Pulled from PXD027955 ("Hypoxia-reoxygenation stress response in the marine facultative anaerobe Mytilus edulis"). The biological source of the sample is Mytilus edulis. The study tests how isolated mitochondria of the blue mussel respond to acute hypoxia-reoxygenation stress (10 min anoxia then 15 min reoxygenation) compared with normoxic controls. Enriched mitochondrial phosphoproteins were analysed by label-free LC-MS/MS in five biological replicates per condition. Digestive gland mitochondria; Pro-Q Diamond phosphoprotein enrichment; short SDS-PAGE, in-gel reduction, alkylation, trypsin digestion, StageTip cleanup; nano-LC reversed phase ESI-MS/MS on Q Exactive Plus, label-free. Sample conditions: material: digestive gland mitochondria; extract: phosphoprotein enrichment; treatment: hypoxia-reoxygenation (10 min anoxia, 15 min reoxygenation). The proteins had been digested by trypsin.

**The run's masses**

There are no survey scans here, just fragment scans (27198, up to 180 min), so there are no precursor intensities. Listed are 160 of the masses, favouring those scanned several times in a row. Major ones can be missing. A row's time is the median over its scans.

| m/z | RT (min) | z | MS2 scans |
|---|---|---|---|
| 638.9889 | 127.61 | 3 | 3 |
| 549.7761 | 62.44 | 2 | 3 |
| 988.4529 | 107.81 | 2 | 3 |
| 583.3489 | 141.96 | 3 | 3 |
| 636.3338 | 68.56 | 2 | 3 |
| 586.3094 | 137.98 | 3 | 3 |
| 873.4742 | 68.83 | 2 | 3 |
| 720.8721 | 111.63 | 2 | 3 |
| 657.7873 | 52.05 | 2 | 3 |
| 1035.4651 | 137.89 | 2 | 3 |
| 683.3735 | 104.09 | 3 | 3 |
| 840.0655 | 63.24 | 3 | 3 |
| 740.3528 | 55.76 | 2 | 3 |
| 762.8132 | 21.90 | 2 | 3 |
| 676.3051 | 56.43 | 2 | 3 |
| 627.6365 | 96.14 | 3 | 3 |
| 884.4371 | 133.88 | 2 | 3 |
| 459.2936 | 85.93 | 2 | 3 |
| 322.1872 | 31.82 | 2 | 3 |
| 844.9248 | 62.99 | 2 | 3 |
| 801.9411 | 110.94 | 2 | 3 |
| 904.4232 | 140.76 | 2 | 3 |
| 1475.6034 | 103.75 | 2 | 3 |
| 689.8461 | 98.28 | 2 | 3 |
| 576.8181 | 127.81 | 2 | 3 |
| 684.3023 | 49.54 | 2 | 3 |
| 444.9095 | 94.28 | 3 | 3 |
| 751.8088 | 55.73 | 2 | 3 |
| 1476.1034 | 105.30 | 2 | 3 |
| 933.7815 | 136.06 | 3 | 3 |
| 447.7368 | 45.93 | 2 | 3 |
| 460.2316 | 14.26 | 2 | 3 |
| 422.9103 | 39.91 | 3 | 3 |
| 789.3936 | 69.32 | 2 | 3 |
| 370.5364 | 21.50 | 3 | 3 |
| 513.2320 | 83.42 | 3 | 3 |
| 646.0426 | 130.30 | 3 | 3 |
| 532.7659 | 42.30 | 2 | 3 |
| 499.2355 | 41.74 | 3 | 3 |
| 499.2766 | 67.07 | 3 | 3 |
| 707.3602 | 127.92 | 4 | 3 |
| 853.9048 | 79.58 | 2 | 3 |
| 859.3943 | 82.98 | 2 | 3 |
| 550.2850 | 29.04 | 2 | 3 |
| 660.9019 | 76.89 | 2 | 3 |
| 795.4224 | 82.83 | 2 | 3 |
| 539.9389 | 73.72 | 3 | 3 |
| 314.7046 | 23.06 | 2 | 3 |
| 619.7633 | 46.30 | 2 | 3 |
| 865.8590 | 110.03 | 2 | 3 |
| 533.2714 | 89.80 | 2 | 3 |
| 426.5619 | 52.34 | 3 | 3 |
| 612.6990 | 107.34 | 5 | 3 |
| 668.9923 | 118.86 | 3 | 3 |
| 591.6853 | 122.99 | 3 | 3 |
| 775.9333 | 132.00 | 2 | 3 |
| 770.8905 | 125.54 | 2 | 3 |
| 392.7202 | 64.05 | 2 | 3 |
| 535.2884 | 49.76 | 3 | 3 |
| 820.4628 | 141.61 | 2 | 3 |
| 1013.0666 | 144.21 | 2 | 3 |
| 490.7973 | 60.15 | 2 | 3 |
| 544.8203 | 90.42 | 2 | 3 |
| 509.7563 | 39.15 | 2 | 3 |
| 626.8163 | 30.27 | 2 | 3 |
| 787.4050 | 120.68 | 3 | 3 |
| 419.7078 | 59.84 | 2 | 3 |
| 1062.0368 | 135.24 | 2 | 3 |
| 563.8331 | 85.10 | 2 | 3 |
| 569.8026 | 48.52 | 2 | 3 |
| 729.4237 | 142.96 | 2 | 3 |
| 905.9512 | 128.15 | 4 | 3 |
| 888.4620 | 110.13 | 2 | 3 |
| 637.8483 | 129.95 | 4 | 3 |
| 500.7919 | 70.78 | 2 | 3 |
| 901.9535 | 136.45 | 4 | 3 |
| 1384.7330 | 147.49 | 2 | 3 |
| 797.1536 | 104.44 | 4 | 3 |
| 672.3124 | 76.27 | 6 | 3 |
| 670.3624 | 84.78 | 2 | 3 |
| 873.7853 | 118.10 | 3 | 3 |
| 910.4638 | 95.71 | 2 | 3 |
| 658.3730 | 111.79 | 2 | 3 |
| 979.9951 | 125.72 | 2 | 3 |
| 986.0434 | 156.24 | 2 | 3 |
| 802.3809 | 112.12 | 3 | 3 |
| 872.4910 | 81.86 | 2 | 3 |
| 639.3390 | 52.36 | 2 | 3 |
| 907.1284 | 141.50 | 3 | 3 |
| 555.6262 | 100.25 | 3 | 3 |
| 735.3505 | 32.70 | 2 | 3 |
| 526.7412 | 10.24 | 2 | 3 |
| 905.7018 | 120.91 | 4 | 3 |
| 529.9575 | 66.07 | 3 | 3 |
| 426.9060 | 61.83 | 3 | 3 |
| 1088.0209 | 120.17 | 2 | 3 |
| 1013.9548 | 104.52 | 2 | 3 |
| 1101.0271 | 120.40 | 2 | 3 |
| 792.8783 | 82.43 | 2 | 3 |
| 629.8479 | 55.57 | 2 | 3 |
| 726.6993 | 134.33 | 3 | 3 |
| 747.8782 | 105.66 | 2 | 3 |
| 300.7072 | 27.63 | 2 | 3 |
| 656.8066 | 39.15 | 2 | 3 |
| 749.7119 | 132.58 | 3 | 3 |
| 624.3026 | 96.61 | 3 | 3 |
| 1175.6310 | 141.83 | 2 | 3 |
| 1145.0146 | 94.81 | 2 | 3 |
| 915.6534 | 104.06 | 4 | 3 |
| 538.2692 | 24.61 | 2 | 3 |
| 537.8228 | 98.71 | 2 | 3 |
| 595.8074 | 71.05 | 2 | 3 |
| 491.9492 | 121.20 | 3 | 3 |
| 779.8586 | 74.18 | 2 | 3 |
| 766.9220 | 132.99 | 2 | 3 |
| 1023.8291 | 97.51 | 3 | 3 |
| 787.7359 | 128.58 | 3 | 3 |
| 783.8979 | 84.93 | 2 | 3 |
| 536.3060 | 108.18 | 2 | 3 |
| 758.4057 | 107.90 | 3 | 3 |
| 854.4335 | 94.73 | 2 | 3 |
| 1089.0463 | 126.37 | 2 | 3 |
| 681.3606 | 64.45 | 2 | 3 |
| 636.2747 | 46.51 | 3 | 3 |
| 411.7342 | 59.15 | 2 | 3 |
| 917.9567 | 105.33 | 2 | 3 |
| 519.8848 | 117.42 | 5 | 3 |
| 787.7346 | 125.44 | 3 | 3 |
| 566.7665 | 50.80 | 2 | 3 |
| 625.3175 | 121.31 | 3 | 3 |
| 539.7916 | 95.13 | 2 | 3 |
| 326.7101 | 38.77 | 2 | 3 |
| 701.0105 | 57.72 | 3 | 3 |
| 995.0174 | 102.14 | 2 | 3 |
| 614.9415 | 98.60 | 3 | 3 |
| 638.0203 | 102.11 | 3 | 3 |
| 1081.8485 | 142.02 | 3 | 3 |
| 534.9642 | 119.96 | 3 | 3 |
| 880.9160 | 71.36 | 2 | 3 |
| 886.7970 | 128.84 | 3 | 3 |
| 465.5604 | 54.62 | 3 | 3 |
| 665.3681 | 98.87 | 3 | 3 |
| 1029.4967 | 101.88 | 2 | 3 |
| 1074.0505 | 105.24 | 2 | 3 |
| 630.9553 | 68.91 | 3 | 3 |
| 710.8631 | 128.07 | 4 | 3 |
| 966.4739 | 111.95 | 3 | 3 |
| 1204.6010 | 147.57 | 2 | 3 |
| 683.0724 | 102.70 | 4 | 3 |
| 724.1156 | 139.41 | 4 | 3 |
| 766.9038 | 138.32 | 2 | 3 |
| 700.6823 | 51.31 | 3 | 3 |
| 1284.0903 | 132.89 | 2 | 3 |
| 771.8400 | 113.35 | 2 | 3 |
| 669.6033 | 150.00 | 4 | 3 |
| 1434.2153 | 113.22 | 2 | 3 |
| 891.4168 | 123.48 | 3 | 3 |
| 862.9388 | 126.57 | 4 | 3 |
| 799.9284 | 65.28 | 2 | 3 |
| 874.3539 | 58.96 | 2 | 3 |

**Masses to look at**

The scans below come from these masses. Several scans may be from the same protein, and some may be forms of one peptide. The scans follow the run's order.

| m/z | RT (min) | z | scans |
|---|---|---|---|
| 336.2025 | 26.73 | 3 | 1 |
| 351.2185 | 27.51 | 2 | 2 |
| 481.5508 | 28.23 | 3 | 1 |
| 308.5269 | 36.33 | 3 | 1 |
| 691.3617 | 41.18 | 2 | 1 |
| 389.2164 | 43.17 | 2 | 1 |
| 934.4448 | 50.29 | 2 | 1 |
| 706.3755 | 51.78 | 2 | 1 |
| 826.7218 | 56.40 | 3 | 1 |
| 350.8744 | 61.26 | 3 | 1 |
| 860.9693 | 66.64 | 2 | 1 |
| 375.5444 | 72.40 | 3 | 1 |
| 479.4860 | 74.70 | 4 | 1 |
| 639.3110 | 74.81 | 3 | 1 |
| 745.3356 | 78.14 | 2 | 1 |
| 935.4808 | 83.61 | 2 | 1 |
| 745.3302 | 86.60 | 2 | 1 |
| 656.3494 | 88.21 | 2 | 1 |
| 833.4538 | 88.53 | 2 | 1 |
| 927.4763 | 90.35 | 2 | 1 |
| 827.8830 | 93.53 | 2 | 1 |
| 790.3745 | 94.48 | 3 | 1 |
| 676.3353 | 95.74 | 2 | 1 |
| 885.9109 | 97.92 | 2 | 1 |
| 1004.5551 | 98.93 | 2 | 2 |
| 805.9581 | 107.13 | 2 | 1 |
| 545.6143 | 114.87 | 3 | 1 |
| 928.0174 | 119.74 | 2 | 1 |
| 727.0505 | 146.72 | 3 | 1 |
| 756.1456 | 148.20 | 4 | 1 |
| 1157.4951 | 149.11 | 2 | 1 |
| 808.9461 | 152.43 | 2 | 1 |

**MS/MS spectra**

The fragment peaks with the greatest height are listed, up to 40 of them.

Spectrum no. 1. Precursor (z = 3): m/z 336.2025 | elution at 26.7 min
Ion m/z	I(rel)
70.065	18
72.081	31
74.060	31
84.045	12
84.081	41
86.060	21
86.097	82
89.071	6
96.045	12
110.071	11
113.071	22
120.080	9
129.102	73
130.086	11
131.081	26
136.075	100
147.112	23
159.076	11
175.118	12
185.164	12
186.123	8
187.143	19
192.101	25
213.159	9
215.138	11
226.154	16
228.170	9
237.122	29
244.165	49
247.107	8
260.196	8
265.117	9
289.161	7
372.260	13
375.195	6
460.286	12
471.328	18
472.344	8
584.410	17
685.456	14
Assignments:
imm(P): 70.065
imm(V): 72.081
y1++: 74.060
imm(K-NH3): 84.081
imm(L/I): 86.097
y1-H2O+: 129.102
y1-NH3+: 130.086
a2+: 131.081
imm(Y): 136.075
y1+: 147.112
b2+: 159.076
internal LV-CO: 185.164
internal TL-CO: 187.143
internal LV: 213.159
internal TL: 215.138
y2-H2O+: 226.154
internal VK: 228.170
internal TY-CO: 237.122
y2+: 244.165
internal TY-H2O: 247.107
internal TY: 265.117
y3+: 372.260
y4+: 471.328
y5+: 584.410
y6+: 685.456
First choice: GTYTLVKPK
Probability: 99%

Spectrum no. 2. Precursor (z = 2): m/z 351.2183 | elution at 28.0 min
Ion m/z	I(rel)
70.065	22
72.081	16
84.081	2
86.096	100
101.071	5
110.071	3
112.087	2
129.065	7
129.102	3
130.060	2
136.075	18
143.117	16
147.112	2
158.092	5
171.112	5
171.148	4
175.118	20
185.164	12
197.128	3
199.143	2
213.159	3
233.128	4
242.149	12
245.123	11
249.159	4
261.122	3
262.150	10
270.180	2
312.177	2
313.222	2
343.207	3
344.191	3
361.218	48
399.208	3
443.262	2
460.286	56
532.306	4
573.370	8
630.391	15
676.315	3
Assignments:
imm(V): 72.081
imm(L/I): 86.096
a2+: 101.071
imm(R-NH3): 112.087
b2+: 129.065
internal GL-CO: 143.117
y1-NH3+: 158.092
internal GL: 171.112
internal VV-CO: 171.148
y1+: 175.118
internal LV-CO: 185.164
internal VV: 199.143
internal LV: 213.159
b3+: 242.149
y2-NH3+: 245.123
y2+: 262.150
internal GLV: 270.180
y3-H2O+: 343.207
y3-NH3+: 344.191
y3+: 361.218
y4-NH3+: 443.262
y4+: 460.286
y5+: 573.370
y6+: 630.391
First choice: AGLVVSR
Probability: 99%

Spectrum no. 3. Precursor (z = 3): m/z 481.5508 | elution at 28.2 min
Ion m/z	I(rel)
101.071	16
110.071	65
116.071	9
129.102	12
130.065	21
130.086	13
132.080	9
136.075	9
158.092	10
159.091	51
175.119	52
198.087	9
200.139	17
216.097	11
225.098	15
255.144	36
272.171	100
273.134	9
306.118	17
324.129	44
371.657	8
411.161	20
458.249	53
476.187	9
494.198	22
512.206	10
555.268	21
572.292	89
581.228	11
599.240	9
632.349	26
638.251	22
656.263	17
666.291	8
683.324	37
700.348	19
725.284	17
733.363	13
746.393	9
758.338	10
Assignments:
imm(Q): 101.071
imm(H): 110.071
y1-NH3+: 158.092
imm(W): 159.091
y1+: 175.119
internal SQ-H2O: 198.087
internal SQ: 216.097
internal HS: 225.098
y2-NH3+: 255.144
y2+: 272.171
b3-H2O+: 306.118
b3+: 324.129
b4+: 411.161
y3+: 458.249
b5-H2O+: 494.198
b5+: 512.206
y4-NH3+: 555.268
y4+: 572.292
b6-H2O+: 581.228
b6+: 599.240
b7-H2O+: 638.251
b7+: 656.263
y5-NH3+: 683.324
y5+: 700.348
b8-H2O+: 725.284
First choice: DAHSTSGSQNWPR
Probability: 99%

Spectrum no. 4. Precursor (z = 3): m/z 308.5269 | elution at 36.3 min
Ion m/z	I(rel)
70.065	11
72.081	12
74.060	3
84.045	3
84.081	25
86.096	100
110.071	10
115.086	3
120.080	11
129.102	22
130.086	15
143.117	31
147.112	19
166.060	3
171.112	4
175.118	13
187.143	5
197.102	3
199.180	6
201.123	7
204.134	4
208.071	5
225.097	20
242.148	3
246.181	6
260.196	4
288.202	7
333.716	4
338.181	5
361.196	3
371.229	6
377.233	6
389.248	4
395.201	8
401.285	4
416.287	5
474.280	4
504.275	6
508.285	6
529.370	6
Assignments:
imm(V): 72.081
y1++: 74.060
imm(K-NH3): 84.081
imm(L/I): 86.096
imm(H): 110.071
y1-H2O+: 129.102
y1-NH3+: 130.086
a2+: 143.117
y1+: 147.112
b2+: 171.112
internal SH-CO: 197.102
internal LS: 201.123
internal SH: 225.097
y2+: 246.181
y6++: 333.716
internal LSH: 338.181
y7++: 377.233
b4+: 395.201
y4+: 416.287
b5+: 508.285
y5+: 529.370
First choice: GLSHIGIVK
Probability: 99%

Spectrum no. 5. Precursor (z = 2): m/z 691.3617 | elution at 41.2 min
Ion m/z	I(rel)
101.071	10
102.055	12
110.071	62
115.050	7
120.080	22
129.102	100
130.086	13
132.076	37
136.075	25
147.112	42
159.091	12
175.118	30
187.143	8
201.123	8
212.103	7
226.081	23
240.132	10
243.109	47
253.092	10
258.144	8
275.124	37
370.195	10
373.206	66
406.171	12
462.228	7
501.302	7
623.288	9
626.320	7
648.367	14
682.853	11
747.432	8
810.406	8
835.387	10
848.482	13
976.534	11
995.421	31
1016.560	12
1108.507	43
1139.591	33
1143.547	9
Assignments:
imm(Q): 101.071
imm(E): 102.055
imm(F): 120.080
y1-H2O+: 129.102
y1-NH3+: 130.086
imm(Y): 136.075
y1+: 147.112
internal TV: 201.123
b2-NH3+: 226.081
b2+: 243.109
y2-H2O+: 258.144
y3+: 373.206
b3+: 406.171
y4+: 501.302
y5+: 648.367
precursor-NH3++: 682.853
y6+: 747.432
y7+: 848.482
y8+: 976.534
y9+: 1139.591
First choice: NQYQTVFKPEK
Probability: 99%

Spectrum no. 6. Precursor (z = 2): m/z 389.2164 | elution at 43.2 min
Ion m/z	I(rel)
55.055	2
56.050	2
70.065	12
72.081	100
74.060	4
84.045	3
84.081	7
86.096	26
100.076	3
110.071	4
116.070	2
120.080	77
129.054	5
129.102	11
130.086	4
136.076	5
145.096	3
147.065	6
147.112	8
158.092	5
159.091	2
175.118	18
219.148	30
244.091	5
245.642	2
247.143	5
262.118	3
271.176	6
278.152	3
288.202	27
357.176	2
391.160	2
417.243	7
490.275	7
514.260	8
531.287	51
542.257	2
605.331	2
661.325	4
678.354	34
Assignments:
imm(V): 72.081
imm(L/I): 86.096
imm(F): 120.080
y1-NH3+: 158.092
y1+: 175.118
a2+: 219.148
internal DGA: 244.091
b2+: 247.143
y2-NH3+: 271.176
y2+: 288.202
internal DGAI: 357.176
internal FDGA: 391.160
y5-NH3+: 514.260
y5+: 531.287
y6-NH3+: 661.325
y6+: 678.354
First choice: VFDGAIR
Probability: 60%
Competing matches: another sequence or form (40%)

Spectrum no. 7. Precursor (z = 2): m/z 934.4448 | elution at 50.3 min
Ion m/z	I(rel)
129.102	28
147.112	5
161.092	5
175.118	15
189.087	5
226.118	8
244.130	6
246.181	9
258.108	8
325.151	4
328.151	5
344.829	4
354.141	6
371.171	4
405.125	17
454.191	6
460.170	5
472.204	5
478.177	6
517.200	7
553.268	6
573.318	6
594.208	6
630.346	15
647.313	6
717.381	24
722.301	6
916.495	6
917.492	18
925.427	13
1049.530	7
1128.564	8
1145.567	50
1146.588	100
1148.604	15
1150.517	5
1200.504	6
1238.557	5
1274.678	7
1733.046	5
Assignments: -
First choice: none found

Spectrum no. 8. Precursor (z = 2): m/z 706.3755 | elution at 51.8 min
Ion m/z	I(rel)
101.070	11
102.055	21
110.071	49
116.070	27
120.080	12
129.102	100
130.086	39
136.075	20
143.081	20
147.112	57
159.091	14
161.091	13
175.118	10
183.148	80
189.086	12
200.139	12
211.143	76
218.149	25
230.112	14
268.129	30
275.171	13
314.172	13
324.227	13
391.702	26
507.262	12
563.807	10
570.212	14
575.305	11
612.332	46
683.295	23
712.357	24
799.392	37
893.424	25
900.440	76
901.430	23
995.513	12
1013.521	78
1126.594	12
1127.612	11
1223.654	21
Assignments:
imm(E): 102.055
imm(H): 110.071
y1-H2O+: 129.102
y1-NH3+: 130.086
y1+: 147.112
a2+: 161.091
internal PL-CO: 183.148
b2+: 189.086
y2-H2O+: 200.139
internal PL: 211.143
y2+: 218.149
b3-H2O+: 268.129
internal PLL: 324.227
y9++: 507.262
y10++: 563.807
y5+: 575.305
y11++: 612.332
y6+: 712.357
y7+: 799.392
y8+: 900.440
y9-H2O+: 995.513
y9+: 1013.521
y10+: 1126.594
y11+: 1223.654
First choice: STPLLTSHEDLAK
Probability: 99%

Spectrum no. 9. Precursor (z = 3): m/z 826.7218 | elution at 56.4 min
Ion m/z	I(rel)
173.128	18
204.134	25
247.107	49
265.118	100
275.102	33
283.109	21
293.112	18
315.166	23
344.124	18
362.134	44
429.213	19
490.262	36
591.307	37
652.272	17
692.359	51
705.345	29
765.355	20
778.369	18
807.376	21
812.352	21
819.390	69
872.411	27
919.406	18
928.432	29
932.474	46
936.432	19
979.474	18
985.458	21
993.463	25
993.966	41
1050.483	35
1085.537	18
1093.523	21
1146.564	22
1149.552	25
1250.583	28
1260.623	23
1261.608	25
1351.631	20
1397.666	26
Assignments:
y2+: 204.134
a2+: 265.118
b2-H2O+: 275.102
b2+: 293.112
y3-NH3+: 315.166
b3-H2O+: 362.134
y5+: 490.262
y6+: 591.307
y7+: 705.345
y8+: 819.390
y17++: 872.411
y9+: 932.474
y18++: 936.432
y19++: 993.463
y19++ 13C: 993.966
y21++: 1093.523
y11+: 1146.564
y12+: 1260.623
y13+: 1397.666
First choice: EYSLNQSSTAHNDVINNTGTQGK
Probability: 99%

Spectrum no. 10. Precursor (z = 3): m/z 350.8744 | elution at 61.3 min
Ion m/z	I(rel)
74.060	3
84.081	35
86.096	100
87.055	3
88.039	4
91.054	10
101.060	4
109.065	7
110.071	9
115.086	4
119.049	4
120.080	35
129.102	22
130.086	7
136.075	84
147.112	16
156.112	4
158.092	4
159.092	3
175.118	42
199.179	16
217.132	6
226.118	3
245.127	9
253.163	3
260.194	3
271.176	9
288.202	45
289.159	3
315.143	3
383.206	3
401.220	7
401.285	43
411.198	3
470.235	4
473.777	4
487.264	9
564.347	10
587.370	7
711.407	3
Assignments:
imm(K-NH3): 84.081
imm(L/I): 86.096
a1+: 87.055
imm(F): 120.080
imm(Y): 136.075
y1-NH3+: 158.092
y1+: 175.118
internal PF-CO: 217.132
b2-NH3+: 226.118
internal PF: 245.127
y2-NH3+: 271.176
y2+: 288.202
y3+: 401.285
b4-NH3+: 470.235
b4+: 487.264
y4+: 564.347
First choice: NKPFYLLR
Probability: 99%

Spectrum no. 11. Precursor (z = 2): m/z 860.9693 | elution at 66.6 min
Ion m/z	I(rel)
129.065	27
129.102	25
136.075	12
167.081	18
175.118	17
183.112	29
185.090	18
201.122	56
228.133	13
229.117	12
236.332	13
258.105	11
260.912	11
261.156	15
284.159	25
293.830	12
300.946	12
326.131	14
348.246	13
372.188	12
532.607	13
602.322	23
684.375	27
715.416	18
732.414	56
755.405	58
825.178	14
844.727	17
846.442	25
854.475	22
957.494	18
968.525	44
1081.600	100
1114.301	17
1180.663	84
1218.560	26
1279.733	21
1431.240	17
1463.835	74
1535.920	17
Assignments:
internal PS-H2O: 167.081
y1+: 175.118
internal PS: 185.090
internal LN: 228.133
b2+: 258.105
internal PSV: 284.159
y6+: 684.375
y14++: 732.414
y7+: 755.405
y8+: 854.475
y9+: 968.525
y10+: 1081.600
y11+: 1180.663
y12+: 1279.733
y14+: 1463.835
First choice: EQPSVVLNVAHTTAVR
Probability: 99%

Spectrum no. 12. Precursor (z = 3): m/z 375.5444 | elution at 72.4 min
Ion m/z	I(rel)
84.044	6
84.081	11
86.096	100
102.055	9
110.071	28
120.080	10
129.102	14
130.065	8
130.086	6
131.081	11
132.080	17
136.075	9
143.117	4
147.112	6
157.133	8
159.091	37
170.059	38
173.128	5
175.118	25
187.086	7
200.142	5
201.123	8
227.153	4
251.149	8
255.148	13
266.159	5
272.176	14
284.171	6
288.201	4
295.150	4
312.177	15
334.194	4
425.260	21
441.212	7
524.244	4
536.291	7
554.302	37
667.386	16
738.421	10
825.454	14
Assignments:
imm(E-H2O): 84.044
imm(L/I): 86.096
imm(E): 102.055
imm(H): 110.071
imm(W): 159.091
internal IS-CO: 173.128
y1+: 175.118
internal IS: 201.123
internal LH: 251.149
a2+: 272.176
y2-NH3+: 295.150
y2+: 312.177
y5++: 334.194
y3+: 425.260
y4-H2O+: 536.291
y4+: 554.302
y5+: 667.386
y6+: 738.421
y7+: 825.454
First choice: WISAIELHR
Probability: 99%

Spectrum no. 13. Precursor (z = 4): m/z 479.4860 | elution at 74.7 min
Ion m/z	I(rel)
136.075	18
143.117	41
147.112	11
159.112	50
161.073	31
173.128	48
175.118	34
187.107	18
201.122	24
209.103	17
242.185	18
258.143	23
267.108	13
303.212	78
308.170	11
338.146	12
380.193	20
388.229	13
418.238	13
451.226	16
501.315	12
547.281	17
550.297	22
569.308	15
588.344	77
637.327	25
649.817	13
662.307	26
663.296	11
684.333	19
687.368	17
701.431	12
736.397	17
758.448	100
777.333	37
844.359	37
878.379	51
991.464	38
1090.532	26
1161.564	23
Assignments:
a2+: 161.073
y1+: 175.118
y2+: 303.212
internal HAV: 308.170
internal EHA: 338.146
internal LEH: 380.193
y3+: 418.238
internal LEHA: 451.226
y4+: 547.281
y11++: 649.817
y5+: 662.307
y6+: 777.333
y7+: 878.379
y8+: 991.464
y9+: 1090.532
y10+: 1161.564
First choice: GMSVLEHAVLTDDEDKR
Probability: 99%

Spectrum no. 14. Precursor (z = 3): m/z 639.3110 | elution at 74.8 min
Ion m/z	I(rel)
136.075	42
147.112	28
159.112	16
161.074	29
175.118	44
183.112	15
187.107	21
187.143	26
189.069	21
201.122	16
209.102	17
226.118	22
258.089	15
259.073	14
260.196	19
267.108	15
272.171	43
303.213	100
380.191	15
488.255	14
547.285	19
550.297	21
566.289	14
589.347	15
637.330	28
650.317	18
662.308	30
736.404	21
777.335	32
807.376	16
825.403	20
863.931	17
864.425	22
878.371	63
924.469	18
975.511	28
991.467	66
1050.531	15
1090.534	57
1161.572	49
Assignments:
internal SV-CO: 159.112
a2+: 161.074
y1+: 175.118
internal SV: 187.107
b2+: 189.069
internal HA: 209.102
b3-H2O+: 258.089
internal EH: 267.108
y2+: 303.213
internal LEH: 380.191
b5+: 488.255
y4+: 547.285
y5+: 662.308
y6+: 777.335
b8-H2O+: 807.376
y15++: 863.931
y15++ 13C: 864.425
y8+: 991.467
y9+: 1090.534
y10+: 1161.572
First choice: GMSVLEHAVLTDDEDKR at M+1
Probability: 99%

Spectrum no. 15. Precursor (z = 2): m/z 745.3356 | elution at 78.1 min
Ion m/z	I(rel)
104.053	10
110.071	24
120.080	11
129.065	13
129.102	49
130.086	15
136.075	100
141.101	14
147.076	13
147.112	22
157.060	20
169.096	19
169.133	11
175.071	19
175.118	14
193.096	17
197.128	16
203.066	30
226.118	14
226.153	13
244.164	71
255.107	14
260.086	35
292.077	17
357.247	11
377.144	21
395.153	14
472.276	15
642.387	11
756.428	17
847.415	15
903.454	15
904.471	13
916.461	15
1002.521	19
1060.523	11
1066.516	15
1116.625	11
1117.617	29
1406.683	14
Assignments:
imm(M): 104.053
y1-H2O+: 129.102
y1-NH3+: 130.086
imm(Y): 136.075
y1+: 147.112
a2+: 175.071
b2+: 203.066
y2-H2O+: 226.153
y2+: 244.164
b3+: 260.086
y3+: 357.247
y4+: 472.276
y6+: 642.387
y7+: 756.428
y8+: 903.454
y9-CH4SO+: 1002.521
y9+: 1066.516
First choice: SDGYYM(+15.99)NGIDLPK at M+1
Probability: 99%

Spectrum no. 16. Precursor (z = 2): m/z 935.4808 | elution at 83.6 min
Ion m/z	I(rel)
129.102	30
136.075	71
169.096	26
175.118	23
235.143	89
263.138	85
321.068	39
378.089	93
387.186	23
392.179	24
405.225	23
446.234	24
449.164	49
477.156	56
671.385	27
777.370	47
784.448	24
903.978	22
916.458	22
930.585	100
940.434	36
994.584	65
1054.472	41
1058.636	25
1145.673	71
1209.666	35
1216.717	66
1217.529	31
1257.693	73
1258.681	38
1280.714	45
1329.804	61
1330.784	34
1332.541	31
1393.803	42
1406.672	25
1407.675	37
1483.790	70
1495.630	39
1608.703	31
Assignments:
y1+: 175.118
b2+: 321.068
b3+: 378.089
a4+: 449.164
b4+: 477.156
y6+: 784.448
y8-CH4SO+: 930.585
y8+: 994.584
y10-CH4SO+: 1145.673
y10+: 1209.666
y11-CH4SO+: 1216.717
y11+: 1280.714
y12-CH4SO+: 1329.804
y12+: 1393.803
First choice: C(+57.02)C(+57.02)GVLASQPLHVIM(+15.99)IR
Probability: 99%

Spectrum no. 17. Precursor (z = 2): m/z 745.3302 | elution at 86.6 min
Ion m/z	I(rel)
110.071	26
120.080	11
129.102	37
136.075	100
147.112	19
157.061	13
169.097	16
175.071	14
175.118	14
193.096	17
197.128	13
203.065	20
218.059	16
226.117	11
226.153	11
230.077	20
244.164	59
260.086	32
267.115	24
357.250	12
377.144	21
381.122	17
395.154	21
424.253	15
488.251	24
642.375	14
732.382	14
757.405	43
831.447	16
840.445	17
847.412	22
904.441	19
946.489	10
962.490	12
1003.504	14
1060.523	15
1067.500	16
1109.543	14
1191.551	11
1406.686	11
Assignments:
y1-H2O+: 129.102
imm(Y): 136.075
y1+: 147.112
a2+: 175.071
b2+: 203.065
y2-H2O+: 226.153
y2+: 244.164
b3+: 260.086
y3+: 357.250
y6+: 642.375
y7+: 757.405
y8-CH4SO+: 840.445
y8+: 904.441
y9-CH4SO+: 1003.504
y9+: 1067.500
First choice: SDGYYM(+15.99)N(+0.98)GIDLPK
Probability: 99%

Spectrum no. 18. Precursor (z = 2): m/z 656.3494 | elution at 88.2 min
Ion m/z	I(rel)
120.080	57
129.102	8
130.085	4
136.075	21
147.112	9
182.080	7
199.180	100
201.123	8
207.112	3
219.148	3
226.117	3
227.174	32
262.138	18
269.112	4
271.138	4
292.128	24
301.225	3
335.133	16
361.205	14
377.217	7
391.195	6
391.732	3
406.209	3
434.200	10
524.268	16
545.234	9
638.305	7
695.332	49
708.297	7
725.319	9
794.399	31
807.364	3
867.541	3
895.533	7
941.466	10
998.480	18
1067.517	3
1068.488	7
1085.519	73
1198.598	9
Assignments:
imm(F): 120.080
y1-H2O+: 129.102
y1-NH3+: 130.085
imm(Y): 136.075
y1+: 147.112
a2+: 199.180
internal LS: 201.123
b2+: 227.174
y2+: 262.138
internal VGN: 271.138
internal SGF: 292.128
internal GNY: 335.133
y3+: 361.205
internal SGFV: 391.195
internal VGNY: 434.200
y4+: 524.268
y5+: 638.305
y6+: 695.332
y7+: 794.399
y8+: 941.466
y9+: 998.480
y10-H2O+: 1067.517
y10-NH3+: 1068.488
y10+: 1085.519
y11+: 1198.598
First choice: ILSGFVGNYVDK
Probability: 99%

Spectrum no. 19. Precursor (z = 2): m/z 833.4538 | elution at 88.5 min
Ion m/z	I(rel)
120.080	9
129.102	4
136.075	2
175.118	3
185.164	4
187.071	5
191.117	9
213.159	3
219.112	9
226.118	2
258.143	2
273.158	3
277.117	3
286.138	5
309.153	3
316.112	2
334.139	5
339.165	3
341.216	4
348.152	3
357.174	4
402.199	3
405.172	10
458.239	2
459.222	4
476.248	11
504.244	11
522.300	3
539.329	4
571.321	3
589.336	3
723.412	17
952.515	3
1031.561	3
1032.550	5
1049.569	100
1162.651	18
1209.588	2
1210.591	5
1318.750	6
Assignments:
imm(F): 120.080
y1+: 175.118
internal VI-CO: 185.164
internal EG: 187.071
a2+: 191.117
internal VI: 213.159
b2+: 219.112
internal QP: 226.118
internal FE: 277.117
internal EGV: 286.138
internal FEG: 334.139
internal PSPG: 339.165
b3+: 348.152
b4+: 405.172
a5+: 476.248
b5+: 504.244
y5-NH3+: 522.300
y5+: 539.329
y7+: 723.412
y9+: 952.515
y10-H2O+: 1031.561
y10-NH3+: 1032.550
y10+: 1049.569
y11+: 1162.651
y13+: 1318.750
First choice: AFEGVIPTQPSPGPIR
Probability: 99%

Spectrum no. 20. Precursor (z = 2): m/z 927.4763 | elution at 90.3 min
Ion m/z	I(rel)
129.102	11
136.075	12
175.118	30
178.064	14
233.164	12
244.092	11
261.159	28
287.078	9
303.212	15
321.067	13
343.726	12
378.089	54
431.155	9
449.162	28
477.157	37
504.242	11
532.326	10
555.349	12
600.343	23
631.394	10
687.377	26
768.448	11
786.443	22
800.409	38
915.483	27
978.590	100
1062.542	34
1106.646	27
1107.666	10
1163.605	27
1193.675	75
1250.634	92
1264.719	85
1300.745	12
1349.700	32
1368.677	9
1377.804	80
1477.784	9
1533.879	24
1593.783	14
Against scan 16, the neutral mass is about 16.01 Da lighter. Recurring here: that scan's b2+, b3+, b4+ and y1+. Moved by the same mass: that scan's y6+ to 768.448, y8+ to 978.590, y10+ to 1193.675, y11+ to 1264.719, y12+ to 1377.804.
Assignments:
y1+: 175.118
b2+: 321.067
b3+: 378.089
a4+: 449.162
b4+: 477.157
y4+: 532.326
y5+: 631.394
y6+: 768.448
y8+: 978.590
y9+: 1106.646
y10+: 1193.675
y11+: 1264.719
y12+: 1377.804
y14+: 1533.879
First choice: C(+57.02)C(+57.02)GVLASQPLHVIMIR
Probability: 99%

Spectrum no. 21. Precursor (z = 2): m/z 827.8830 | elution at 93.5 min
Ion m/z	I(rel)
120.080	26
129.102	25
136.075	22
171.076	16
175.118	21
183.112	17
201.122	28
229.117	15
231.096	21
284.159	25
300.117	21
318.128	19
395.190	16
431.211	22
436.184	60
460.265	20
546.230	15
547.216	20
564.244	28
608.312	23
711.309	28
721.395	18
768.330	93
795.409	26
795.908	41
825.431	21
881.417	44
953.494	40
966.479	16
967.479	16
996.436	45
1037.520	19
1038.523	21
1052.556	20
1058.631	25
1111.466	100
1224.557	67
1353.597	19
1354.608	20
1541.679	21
Assignments:
imm(Y): 136.075
y1+: 175.118
a2+: 201.122
b2+: 229.117
y5+: 608.312
y6+: 721.395
y8+: 966.479
y8+ 13C: 967.479
y9+: 1037.520
y9+ 13C: 1038.523
First choice: LDSDDAANMLYVNGR at M+1
Probability: 90%

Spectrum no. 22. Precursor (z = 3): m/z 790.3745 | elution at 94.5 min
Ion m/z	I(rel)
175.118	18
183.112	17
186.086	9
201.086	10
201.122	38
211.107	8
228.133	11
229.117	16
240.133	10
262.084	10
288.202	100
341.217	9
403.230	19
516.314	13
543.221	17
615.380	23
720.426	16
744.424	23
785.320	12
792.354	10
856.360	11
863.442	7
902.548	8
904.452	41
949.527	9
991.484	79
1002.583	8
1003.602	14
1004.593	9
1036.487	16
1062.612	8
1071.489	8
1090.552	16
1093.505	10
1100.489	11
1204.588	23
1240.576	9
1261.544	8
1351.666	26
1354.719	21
Assignments:
y1+: 175.118
internal AN: 186.086
internal AE: 201.086
a2+: 201.122
b2-H2O+: 211.107
b2+: 229.117
internal NM(+15.99): 262.084
y2+: 288.202
y3+: 403.230
y4+: 516.314
b5-H2O+: 543.221
y5+: 615.380
y6+: 744.424
y7+: 904.452
y8+: 991.484
y9+: 1090.552
y10+: 1204.588
b11-H2O+: 1261.544
y11+: 1351.666
First choice: EVANM(+15.99)AEEKFNVSC(+57.02)EVIDLR
Probability: 99%

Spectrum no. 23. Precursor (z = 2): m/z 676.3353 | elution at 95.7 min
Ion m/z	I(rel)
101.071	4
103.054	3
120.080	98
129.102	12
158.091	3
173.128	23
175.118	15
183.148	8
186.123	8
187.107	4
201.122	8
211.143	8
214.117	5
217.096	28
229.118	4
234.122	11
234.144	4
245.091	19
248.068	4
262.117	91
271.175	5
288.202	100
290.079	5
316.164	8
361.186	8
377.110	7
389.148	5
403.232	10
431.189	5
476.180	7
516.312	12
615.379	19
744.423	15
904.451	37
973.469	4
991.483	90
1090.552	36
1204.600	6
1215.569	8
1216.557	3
Against scan 22, this peptide measures about 1017.45 Da lighter. The peaks in common include scan 22's y3+, y4+, y5+, y6+, y7+, y8+, y9+ and y10+.
Assignments:
imm(F): 120.080
y1-NH3+: 158.091
y1+: 175.118
internal NV-CO: 186.123
internal VS: 187.107
internal EV-CO: 201.122
internal NV: 214.117
internal EV: 229.118
a2+: 234.122
b2-NH3+: 245.091
internal SC(+57.02): 248.068
b2+: 262.117
y2-NH3+: 271.175
y2+: 288.202
internal C(+57.02)E: 290.079
b3+: 361.186
internal SC(+57.02)E: 377.110
internal C(+57.02)EV: 389.148
y3+: 403.232
b4-NH3+: 431.189
internal VSC(+57.02)E: 476.180
y4+: 516.312
y5+: 615.379
y6+: 744.423
y7+: 904.451
y8-H2O+: 973.469
y8+: 991.483
y9+: 1090.552
y10+: 1204.600
First choice: FNVSC(+57.02)EVIDLR
Probability: 99%

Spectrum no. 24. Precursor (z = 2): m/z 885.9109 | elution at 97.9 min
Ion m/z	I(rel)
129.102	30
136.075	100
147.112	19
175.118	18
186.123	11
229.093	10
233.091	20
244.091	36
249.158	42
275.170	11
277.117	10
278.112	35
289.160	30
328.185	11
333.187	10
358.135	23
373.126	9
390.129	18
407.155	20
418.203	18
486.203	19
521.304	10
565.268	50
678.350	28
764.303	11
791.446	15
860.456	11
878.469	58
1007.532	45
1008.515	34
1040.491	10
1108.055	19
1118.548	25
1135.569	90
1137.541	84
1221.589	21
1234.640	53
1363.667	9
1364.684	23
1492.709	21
Assignments:
y1-H2O+: 129.102
imm(Y): 136.075
y1+: 147.112
a2+: 249.158
y3+: 275.170
internal NNE: 358.135
internal PC(+57.02)DL: 486.203
y5+: 521.304
internal PC(+57.02)DLMF: 764.303
y9+: 1040.491
y10+: 1137.541
First choice: YINNEPC(+57.02)DLMFVGAK
Probability: 90%

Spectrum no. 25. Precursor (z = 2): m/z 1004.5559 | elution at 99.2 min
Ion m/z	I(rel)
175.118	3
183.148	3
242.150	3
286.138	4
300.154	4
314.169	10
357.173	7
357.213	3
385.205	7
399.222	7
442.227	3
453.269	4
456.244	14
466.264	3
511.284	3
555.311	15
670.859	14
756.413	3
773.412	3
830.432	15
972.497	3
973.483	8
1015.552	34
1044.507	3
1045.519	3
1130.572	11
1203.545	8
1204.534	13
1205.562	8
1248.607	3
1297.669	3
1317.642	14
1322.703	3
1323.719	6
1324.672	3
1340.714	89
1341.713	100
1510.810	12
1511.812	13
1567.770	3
Assignments: -
First choice: unassigned

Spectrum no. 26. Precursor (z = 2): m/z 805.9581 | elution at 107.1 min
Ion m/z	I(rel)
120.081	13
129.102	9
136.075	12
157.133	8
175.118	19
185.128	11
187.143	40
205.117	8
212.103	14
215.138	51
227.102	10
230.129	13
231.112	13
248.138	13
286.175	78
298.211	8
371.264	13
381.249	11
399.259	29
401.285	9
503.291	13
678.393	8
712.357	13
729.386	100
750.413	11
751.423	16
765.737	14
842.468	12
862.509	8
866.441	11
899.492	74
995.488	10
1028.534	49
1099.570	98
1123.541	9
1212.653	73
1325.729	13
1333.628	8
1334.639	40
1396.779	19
Assignments:
internal IA-CO: 157.133
y1+: 175.118
internal IA: 185.128
a2+: 187.143
b2+: 215.138
internal PE: 227.102
b3+: 286.175
internal IAI: 298.211
a4+: 371.264
b4-H2O+: 381.249
b4+: 399.259
y4+: 503.291
y6-NH3+: 712.357
y6+: 729.386
y7+: 842.468
y8+: 899.492
y9+: 1028.534
y10+: 1099.570
y11+: 1212.653
y12+: 1325.729
y13+: 1396.779
First choice: TIAIIAEGIPENLTR
Probability: 99%

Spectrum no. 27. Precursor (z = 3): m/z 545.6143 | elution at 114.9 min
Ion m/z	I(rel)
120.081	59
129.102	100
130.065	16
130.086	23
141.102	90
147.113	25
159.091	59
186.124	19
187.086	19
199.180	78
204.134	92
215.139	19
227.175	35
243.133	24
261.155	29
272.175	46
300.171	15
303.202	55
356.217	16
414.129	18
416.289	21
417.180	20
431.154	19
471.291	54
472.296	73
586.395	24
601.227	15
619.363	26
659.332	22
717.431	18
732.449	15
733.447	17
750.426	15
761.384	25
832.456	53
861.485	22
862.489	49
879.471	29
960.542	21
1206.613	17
Assignments:
y1-H2O+: 129.102
y1-NH3+: 130.086
y1+: 147.113
imm(W): 159.091
y2-H2O+: 186.124
y2+: 204.134
a2+: 272.175
b2+: 300.171
y3+: 303.202
y4+: 416.289
internal DMGL: 417.180
internal WED: 431.154
y6+: 586.395
y12-H2O++: 659.332
y7+: 717.431
y13++: 761.384
y8+: 832.456
y9+: 960.542
y11+: 1206.613
First choice: IWEDMKDMGLLVGK
Probability: 99%

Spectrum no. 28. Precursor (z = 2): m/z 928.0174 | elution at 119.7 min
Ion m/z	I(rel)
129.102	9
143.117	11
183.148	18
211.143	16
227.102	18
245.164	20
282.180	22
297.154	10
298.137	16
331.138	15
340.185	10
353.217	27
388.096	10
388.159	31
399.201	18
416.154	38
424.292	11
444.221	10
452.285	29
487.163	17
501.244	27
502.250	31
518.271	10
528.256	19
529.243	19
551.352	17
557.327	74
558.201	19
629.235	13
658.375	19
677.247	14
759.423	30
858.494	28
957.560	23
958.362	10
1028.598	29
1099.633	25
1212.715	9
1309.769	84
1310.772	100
Assignments:
y1-H2O+: 129.102
a2+: 143.117
internal PL-CO: 183.148
internal PL: 211.143
internal PE: 227.102
internal PLA: 282.180
internal PEI: 340.185
internal PLAA: 353.217
b5+: 399.201
internal PLAAV: 452.285
b6-H2O+: 528.256
b6-NH3+: 529.243
internal PLAAVV: 551.352
y5+: 557.327
y6+: 658.375
y7+: 759.423
y8+: 858.494
y9+: 957.560
y10+: 1028.598
y11+: 1099.633
y12+: 1212.715
y13+: 1309.769
y13+ 13C: 1310.772
First choice: GIGNGFPLAAVVTTPEIAK
Probability: 99%

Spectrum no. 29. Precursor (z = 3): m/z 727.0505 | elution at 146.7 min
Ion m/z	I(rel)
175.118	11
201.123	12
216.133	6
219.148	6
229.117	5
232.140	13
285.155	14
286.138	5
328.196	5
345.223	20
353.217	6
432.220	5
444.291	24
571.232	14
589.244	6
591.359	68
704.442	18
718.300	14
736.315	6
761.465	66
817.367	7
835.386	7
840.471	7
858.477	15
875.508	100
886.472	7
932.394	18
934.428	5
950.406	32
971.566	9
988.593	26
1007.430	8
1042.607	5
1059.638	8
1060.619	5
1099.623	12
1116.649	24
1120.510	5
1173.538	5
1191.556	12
Assignments:
y1+: 175.118
internal DI-CO: 201.123
internal SK: 216.133
internal DI: 229.117
y2+: 232.140
internal LNG: 285.155
internal DIG: 286.138
y3-NH3+: 328.196
y3+: 345.223
internal NGLF: 432.220
y4+: 444.291
b5-H2O+: 571.232
b5+: 589.244
y5+: 591.359
y6+: 704.442
b6-H2O+: 718.300
b6+: 736.315
y7+: 761.465
b7-H2O+: 817.367
b7+: 835.386
y8-NH3+: 858.477
y8+: 875.508
b8-H2O+: 932.394
b8+: 950.406
y9-NH3+: 971.566
y9+: 988.593
y10-NH3+: 1042.607
y10+: 1059.638
y11-NH3+: 1099.623
y11+: 1116.649
b10+: 1120.510
b11-H2O+: 1173.538
b11+: 1191.556
First choice: EESKDFVDIGALNGLFVLGR
Probability: 99%

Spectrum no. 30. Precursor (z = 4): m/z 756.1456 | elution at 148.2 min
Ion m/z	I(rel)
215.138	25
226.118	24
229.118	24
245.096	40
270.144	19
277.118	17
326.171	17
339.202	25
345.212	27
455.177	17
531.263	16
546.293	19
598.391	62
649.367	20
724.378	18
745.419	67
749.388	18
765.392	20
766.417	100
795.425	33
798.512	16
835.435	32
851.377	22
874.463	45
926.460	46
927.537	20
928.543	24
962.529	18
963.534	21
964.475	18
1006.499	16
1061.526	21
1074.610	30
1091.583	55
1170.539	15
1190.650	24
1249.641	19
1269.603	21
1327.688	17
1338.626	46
Assignments:
b2+: 229.118
y3+: 345.212
y6+: 765.392
y9+: 1170.539
y11+: 1338.626
First choice: DIEQILHQYTTLVKPAFEEFC(+57.02)LPTK at M+1
Probability: 60%
Competing matches: another sequence or form (40%)

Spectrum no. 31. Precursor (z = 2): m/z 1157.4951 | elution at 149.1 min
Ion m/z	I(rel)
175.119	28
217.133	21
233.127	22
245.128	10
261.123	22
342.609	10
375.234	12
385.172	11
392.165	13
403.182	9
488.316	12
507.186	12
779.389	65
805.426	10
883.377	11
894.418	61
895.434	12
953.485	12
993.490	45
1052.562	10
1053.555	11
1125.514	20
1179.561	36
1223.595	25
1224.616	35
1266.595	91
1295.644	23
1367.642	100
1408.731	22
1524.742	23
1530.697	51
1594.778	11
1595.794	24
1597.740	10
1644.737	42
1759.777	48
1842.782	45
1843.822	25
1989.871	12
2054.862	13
Assignments:
y1+: 175.119
internal PF-CO: 217.133
a2+: 233.127
internal PF: 245.128
b2+: 261.123
y3+: 375.234
internal PFM(+15.99): 392.165
y4+: 488.316
internal PFM(+15.99)D: 507.186
y6+: 779.389
y7+: 894.418
y8+: 993.490
y9+: 1179.561
y10+: 1266.595
y11+: 1367.642
y12+: 1530.697
y13+: 1644.737
y14+: 1759.777
y16-CH4SO+: 1989.871
First choice: YPFM(+15.99)DNYTSWVDC(+57.02)MLSLR
Probability: 90%

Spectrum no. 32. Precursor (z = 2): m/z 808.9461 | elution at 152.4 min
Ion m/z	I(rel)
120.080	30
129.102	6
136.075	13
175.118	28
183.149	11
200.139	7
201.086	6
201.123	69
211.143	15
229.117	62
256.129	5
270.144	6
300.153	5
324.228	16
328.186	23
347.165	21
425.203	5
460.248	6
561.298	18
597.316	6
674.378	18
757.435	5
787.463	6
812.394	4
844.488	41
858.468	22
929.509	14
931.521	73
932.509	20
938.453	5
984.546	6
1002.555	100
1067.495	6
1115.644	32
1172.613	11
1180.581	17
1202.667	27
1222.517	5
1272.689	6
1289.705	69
Assignments:
y1+: 175.118
a2+: 201.123
b2+: 229.117
b3+: 328.186
y3+: 347.165
y4+: 460.248
y5+: 561.298
b6-H2O+: 597.316
y6+: 674.378
y7+: 787.463
y8+: 844.488
y9+: 931.521
y10-H2O+: 984.546
y10+: 1002.555
y11+: 1115.644
y12+: 1202.667
y13-NH3+: 1272.689
y13+: 1289.705
First choice: DLVSSLASGLLTIGDR
Probability: 99%

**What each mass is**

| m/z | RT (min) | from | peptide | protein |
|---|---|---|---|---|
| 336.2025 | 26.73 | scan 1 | GTYTLVKPK | Protein kinase domain-containing protein (A0A8S3Q028) |
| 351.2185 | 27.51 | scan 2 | AGLVVSR | MTCH (A0A8S3QQS7) |
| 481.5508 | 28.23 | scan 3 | DAHSTSGSQNWPR | Protein kinase domain-containing protein (A0A8S3Q028) |
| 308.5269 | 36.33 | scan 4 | GLSHIGIVK | lysophospholipase (A0A8S3REG6) |
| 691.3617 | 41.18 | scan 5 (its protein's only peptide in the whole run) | NQYQTVFKPEK | PIK3AP1 (A0A8S3SNU5) (rests on one peptide) |
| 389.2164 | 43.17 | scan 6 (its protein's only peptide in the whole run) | VFDGAIR (uncertain) | Uncharacterized protein (A0A8S3SLR2), if the peptide is right (rests on one peptide) |
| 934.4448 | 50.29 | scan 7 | unknown | - |
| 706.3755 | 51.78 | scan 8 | STPLLTSHEDLAK | Uncharacterized protein (A0A8S3ULT0) |
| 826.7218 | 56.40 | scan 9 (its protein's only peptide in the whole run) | EYSLNQSSTAHNDVINNTGTQGK | Qor (A0A8S3S0C2) (rests on one peptide) |
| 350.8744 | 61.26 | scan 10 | NKPFYLLR | Protein kinase domain-containing protein (A0A8S3Q028) |
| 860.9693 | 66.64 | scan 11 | EQPSVVLNVAHTTAVR | lysophospholipase (A0A8S3REG6) |
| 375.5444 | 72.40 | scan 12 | WISAIELHR | COL4A3BP (A0A8S3UES1) |
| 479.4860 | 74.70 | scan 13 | GMSVLEHAVLTDDEDKR | Protein kinase domain-containing protein (A0A8S3Q028) |
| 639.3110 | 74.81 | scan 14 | GMSVLEHAVLTDDEDKR at M+1 | Protein kinase domain-containing protein (A0A8S3Q028) |
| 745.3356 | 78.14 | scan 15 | SDGYYM(+15.99)NGIDLPK at M+1 | Protein kinase domain-containing protein (A0A8S3Q028) |
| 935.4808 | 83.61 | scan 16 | C(+57.02)C(+57.02)GVLASQPLHVIM(+15.99)IR | MTCH (A0A8S3QQS7) |
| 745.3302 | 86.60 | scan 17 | SDGYYM(+15.99)N(+0.98)GIDLPK | Protein kinase domain-containing protein (A0A8S3Q028) |
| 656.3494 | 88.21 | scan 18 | ILSGFVGNYVDK | MTCH (A0A8S3QQS7) |
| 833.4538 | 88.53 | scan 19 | AFEGVIPTQPSPGPIR | Uncharacterized protein (A0A8S3ULT0) |
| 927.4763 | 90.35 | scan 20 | C(+57.02)C(+57.02)GVLASQPLHVIMIR | MTCH (A0A8S3QQS7) |
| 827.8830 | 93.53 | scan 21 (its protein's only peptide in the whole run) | LDSDDAANMLYVNGR at M+1 | DDAH (A0A8S3RFL5) (rests on one peptide) |
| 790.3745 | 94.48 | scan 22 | EVANM(+15.99)AEEKFNVSC(+57.02)EVIDLR | 3-methyl-2-oxobutanoate dehydrogenase (2-methylpropanoyl-transferring) (A0A8S3SDW7) |
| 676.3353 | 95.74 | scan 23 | FNVSC(+57.02)EVIDLR | 3-methyl-2-oxobutanoate dehydrogenase (2-methylpropanoyl-transferring) (A0A8S3SDW7) |
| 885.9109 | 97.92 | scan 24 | YINNEPC(+57.02)DLMFVGAK | GRIN (A0A8S3TM85) |
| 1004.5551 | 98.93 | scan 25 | unknown | - |
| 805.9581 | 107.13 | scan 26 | TIAIIAEGIPENLTR | ATP citrate synthase (A0A8S3TIU1) |
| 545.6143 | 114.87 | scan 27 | IWEDMKDMGLLVGK | Alanine--glyoxylate aminotransferase 2, mitochondrial (A0A8S3VH07) |
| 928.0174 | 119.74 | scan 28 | GIGNGFPLAAVVTTPEIAK | Alanine--glyoxylate aminotransferase 2, mitochondrial (A0A8S3VH07) |
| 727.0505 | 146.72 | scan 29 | EESKDFVDIGALNGLFVLGR | ATP citrate synthase (A0A8S3TIU1) |
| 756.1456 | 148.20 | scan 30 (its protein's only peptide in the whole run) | DIEQILHQYTTLVKPAFEEFC(+57.02)LPTK at M+1 (uncertain) | uridine/cytidine kinase (A0A8S3TYV2), if the peptide is right (rests on one peptide) |
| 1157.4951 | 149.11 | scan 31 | YPFM(+15.99)DNYTSWVDC(+57.02)MLSLR | MTCH (A0A8S3QQS7) |
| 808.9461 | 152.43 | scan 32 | DLVSSLASGLLTIGDR | ATP citrate synthase (A0A8S3TIU1) |

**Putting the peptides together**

- Scans 1, 3, 10, 13, 14, 15 and 17: 5 peptides of Protein kinase domain-containing protein (MEDL_5292, A0A8S3Q028). These scans cover residues 22-30, 77-89, 143-163 and 173-189 of its 938 residues.
- Scans 2, 16, 18, 20 and 31: 4 peptides of MTCH (MEDL_12121, A0A8S3QQS7). These scans cover residues 77-88, 132-147 and 244-268 of its 303 residues.
- Scans 4 and 11: 2 peptides of lysophospholipase (MEDL_19568, A0A8S3REG6). These scans cover residues 52-67 and 369-377 of its 625 residues.
- Scans 8 and 19: 2 peptides of Uncharacterized protein (MEDL_59211, A0A8S3ULT0). These scans cover residues 226-241 and 468-480 of its 513 residues.
- Scans 22 and 23: 2 peptides of 3-methyl-2-oxobutanoate dehydrogenase (2-methylpropanoyl-transferring) (MEDL_32571, A0A8S3SDW7). These scans cover residues 241-260 of its 348 residues.
- Scans 26, 29 and 32: 3 peptides of ATP citrate synthase (MEDL_46335, A0A8S3TIU1). These scans cover residues 669-683, 995-1010 and 1098-1117 of its 1161 residues.
- Scans 27 and 28: 2 peptides of Alanine--glyoxylate aminotransferase 2, mitochondrial (MEDL_64462, A0A8S3VH07). These scans cover residues 337-355 and 445-458 of its 477 residues.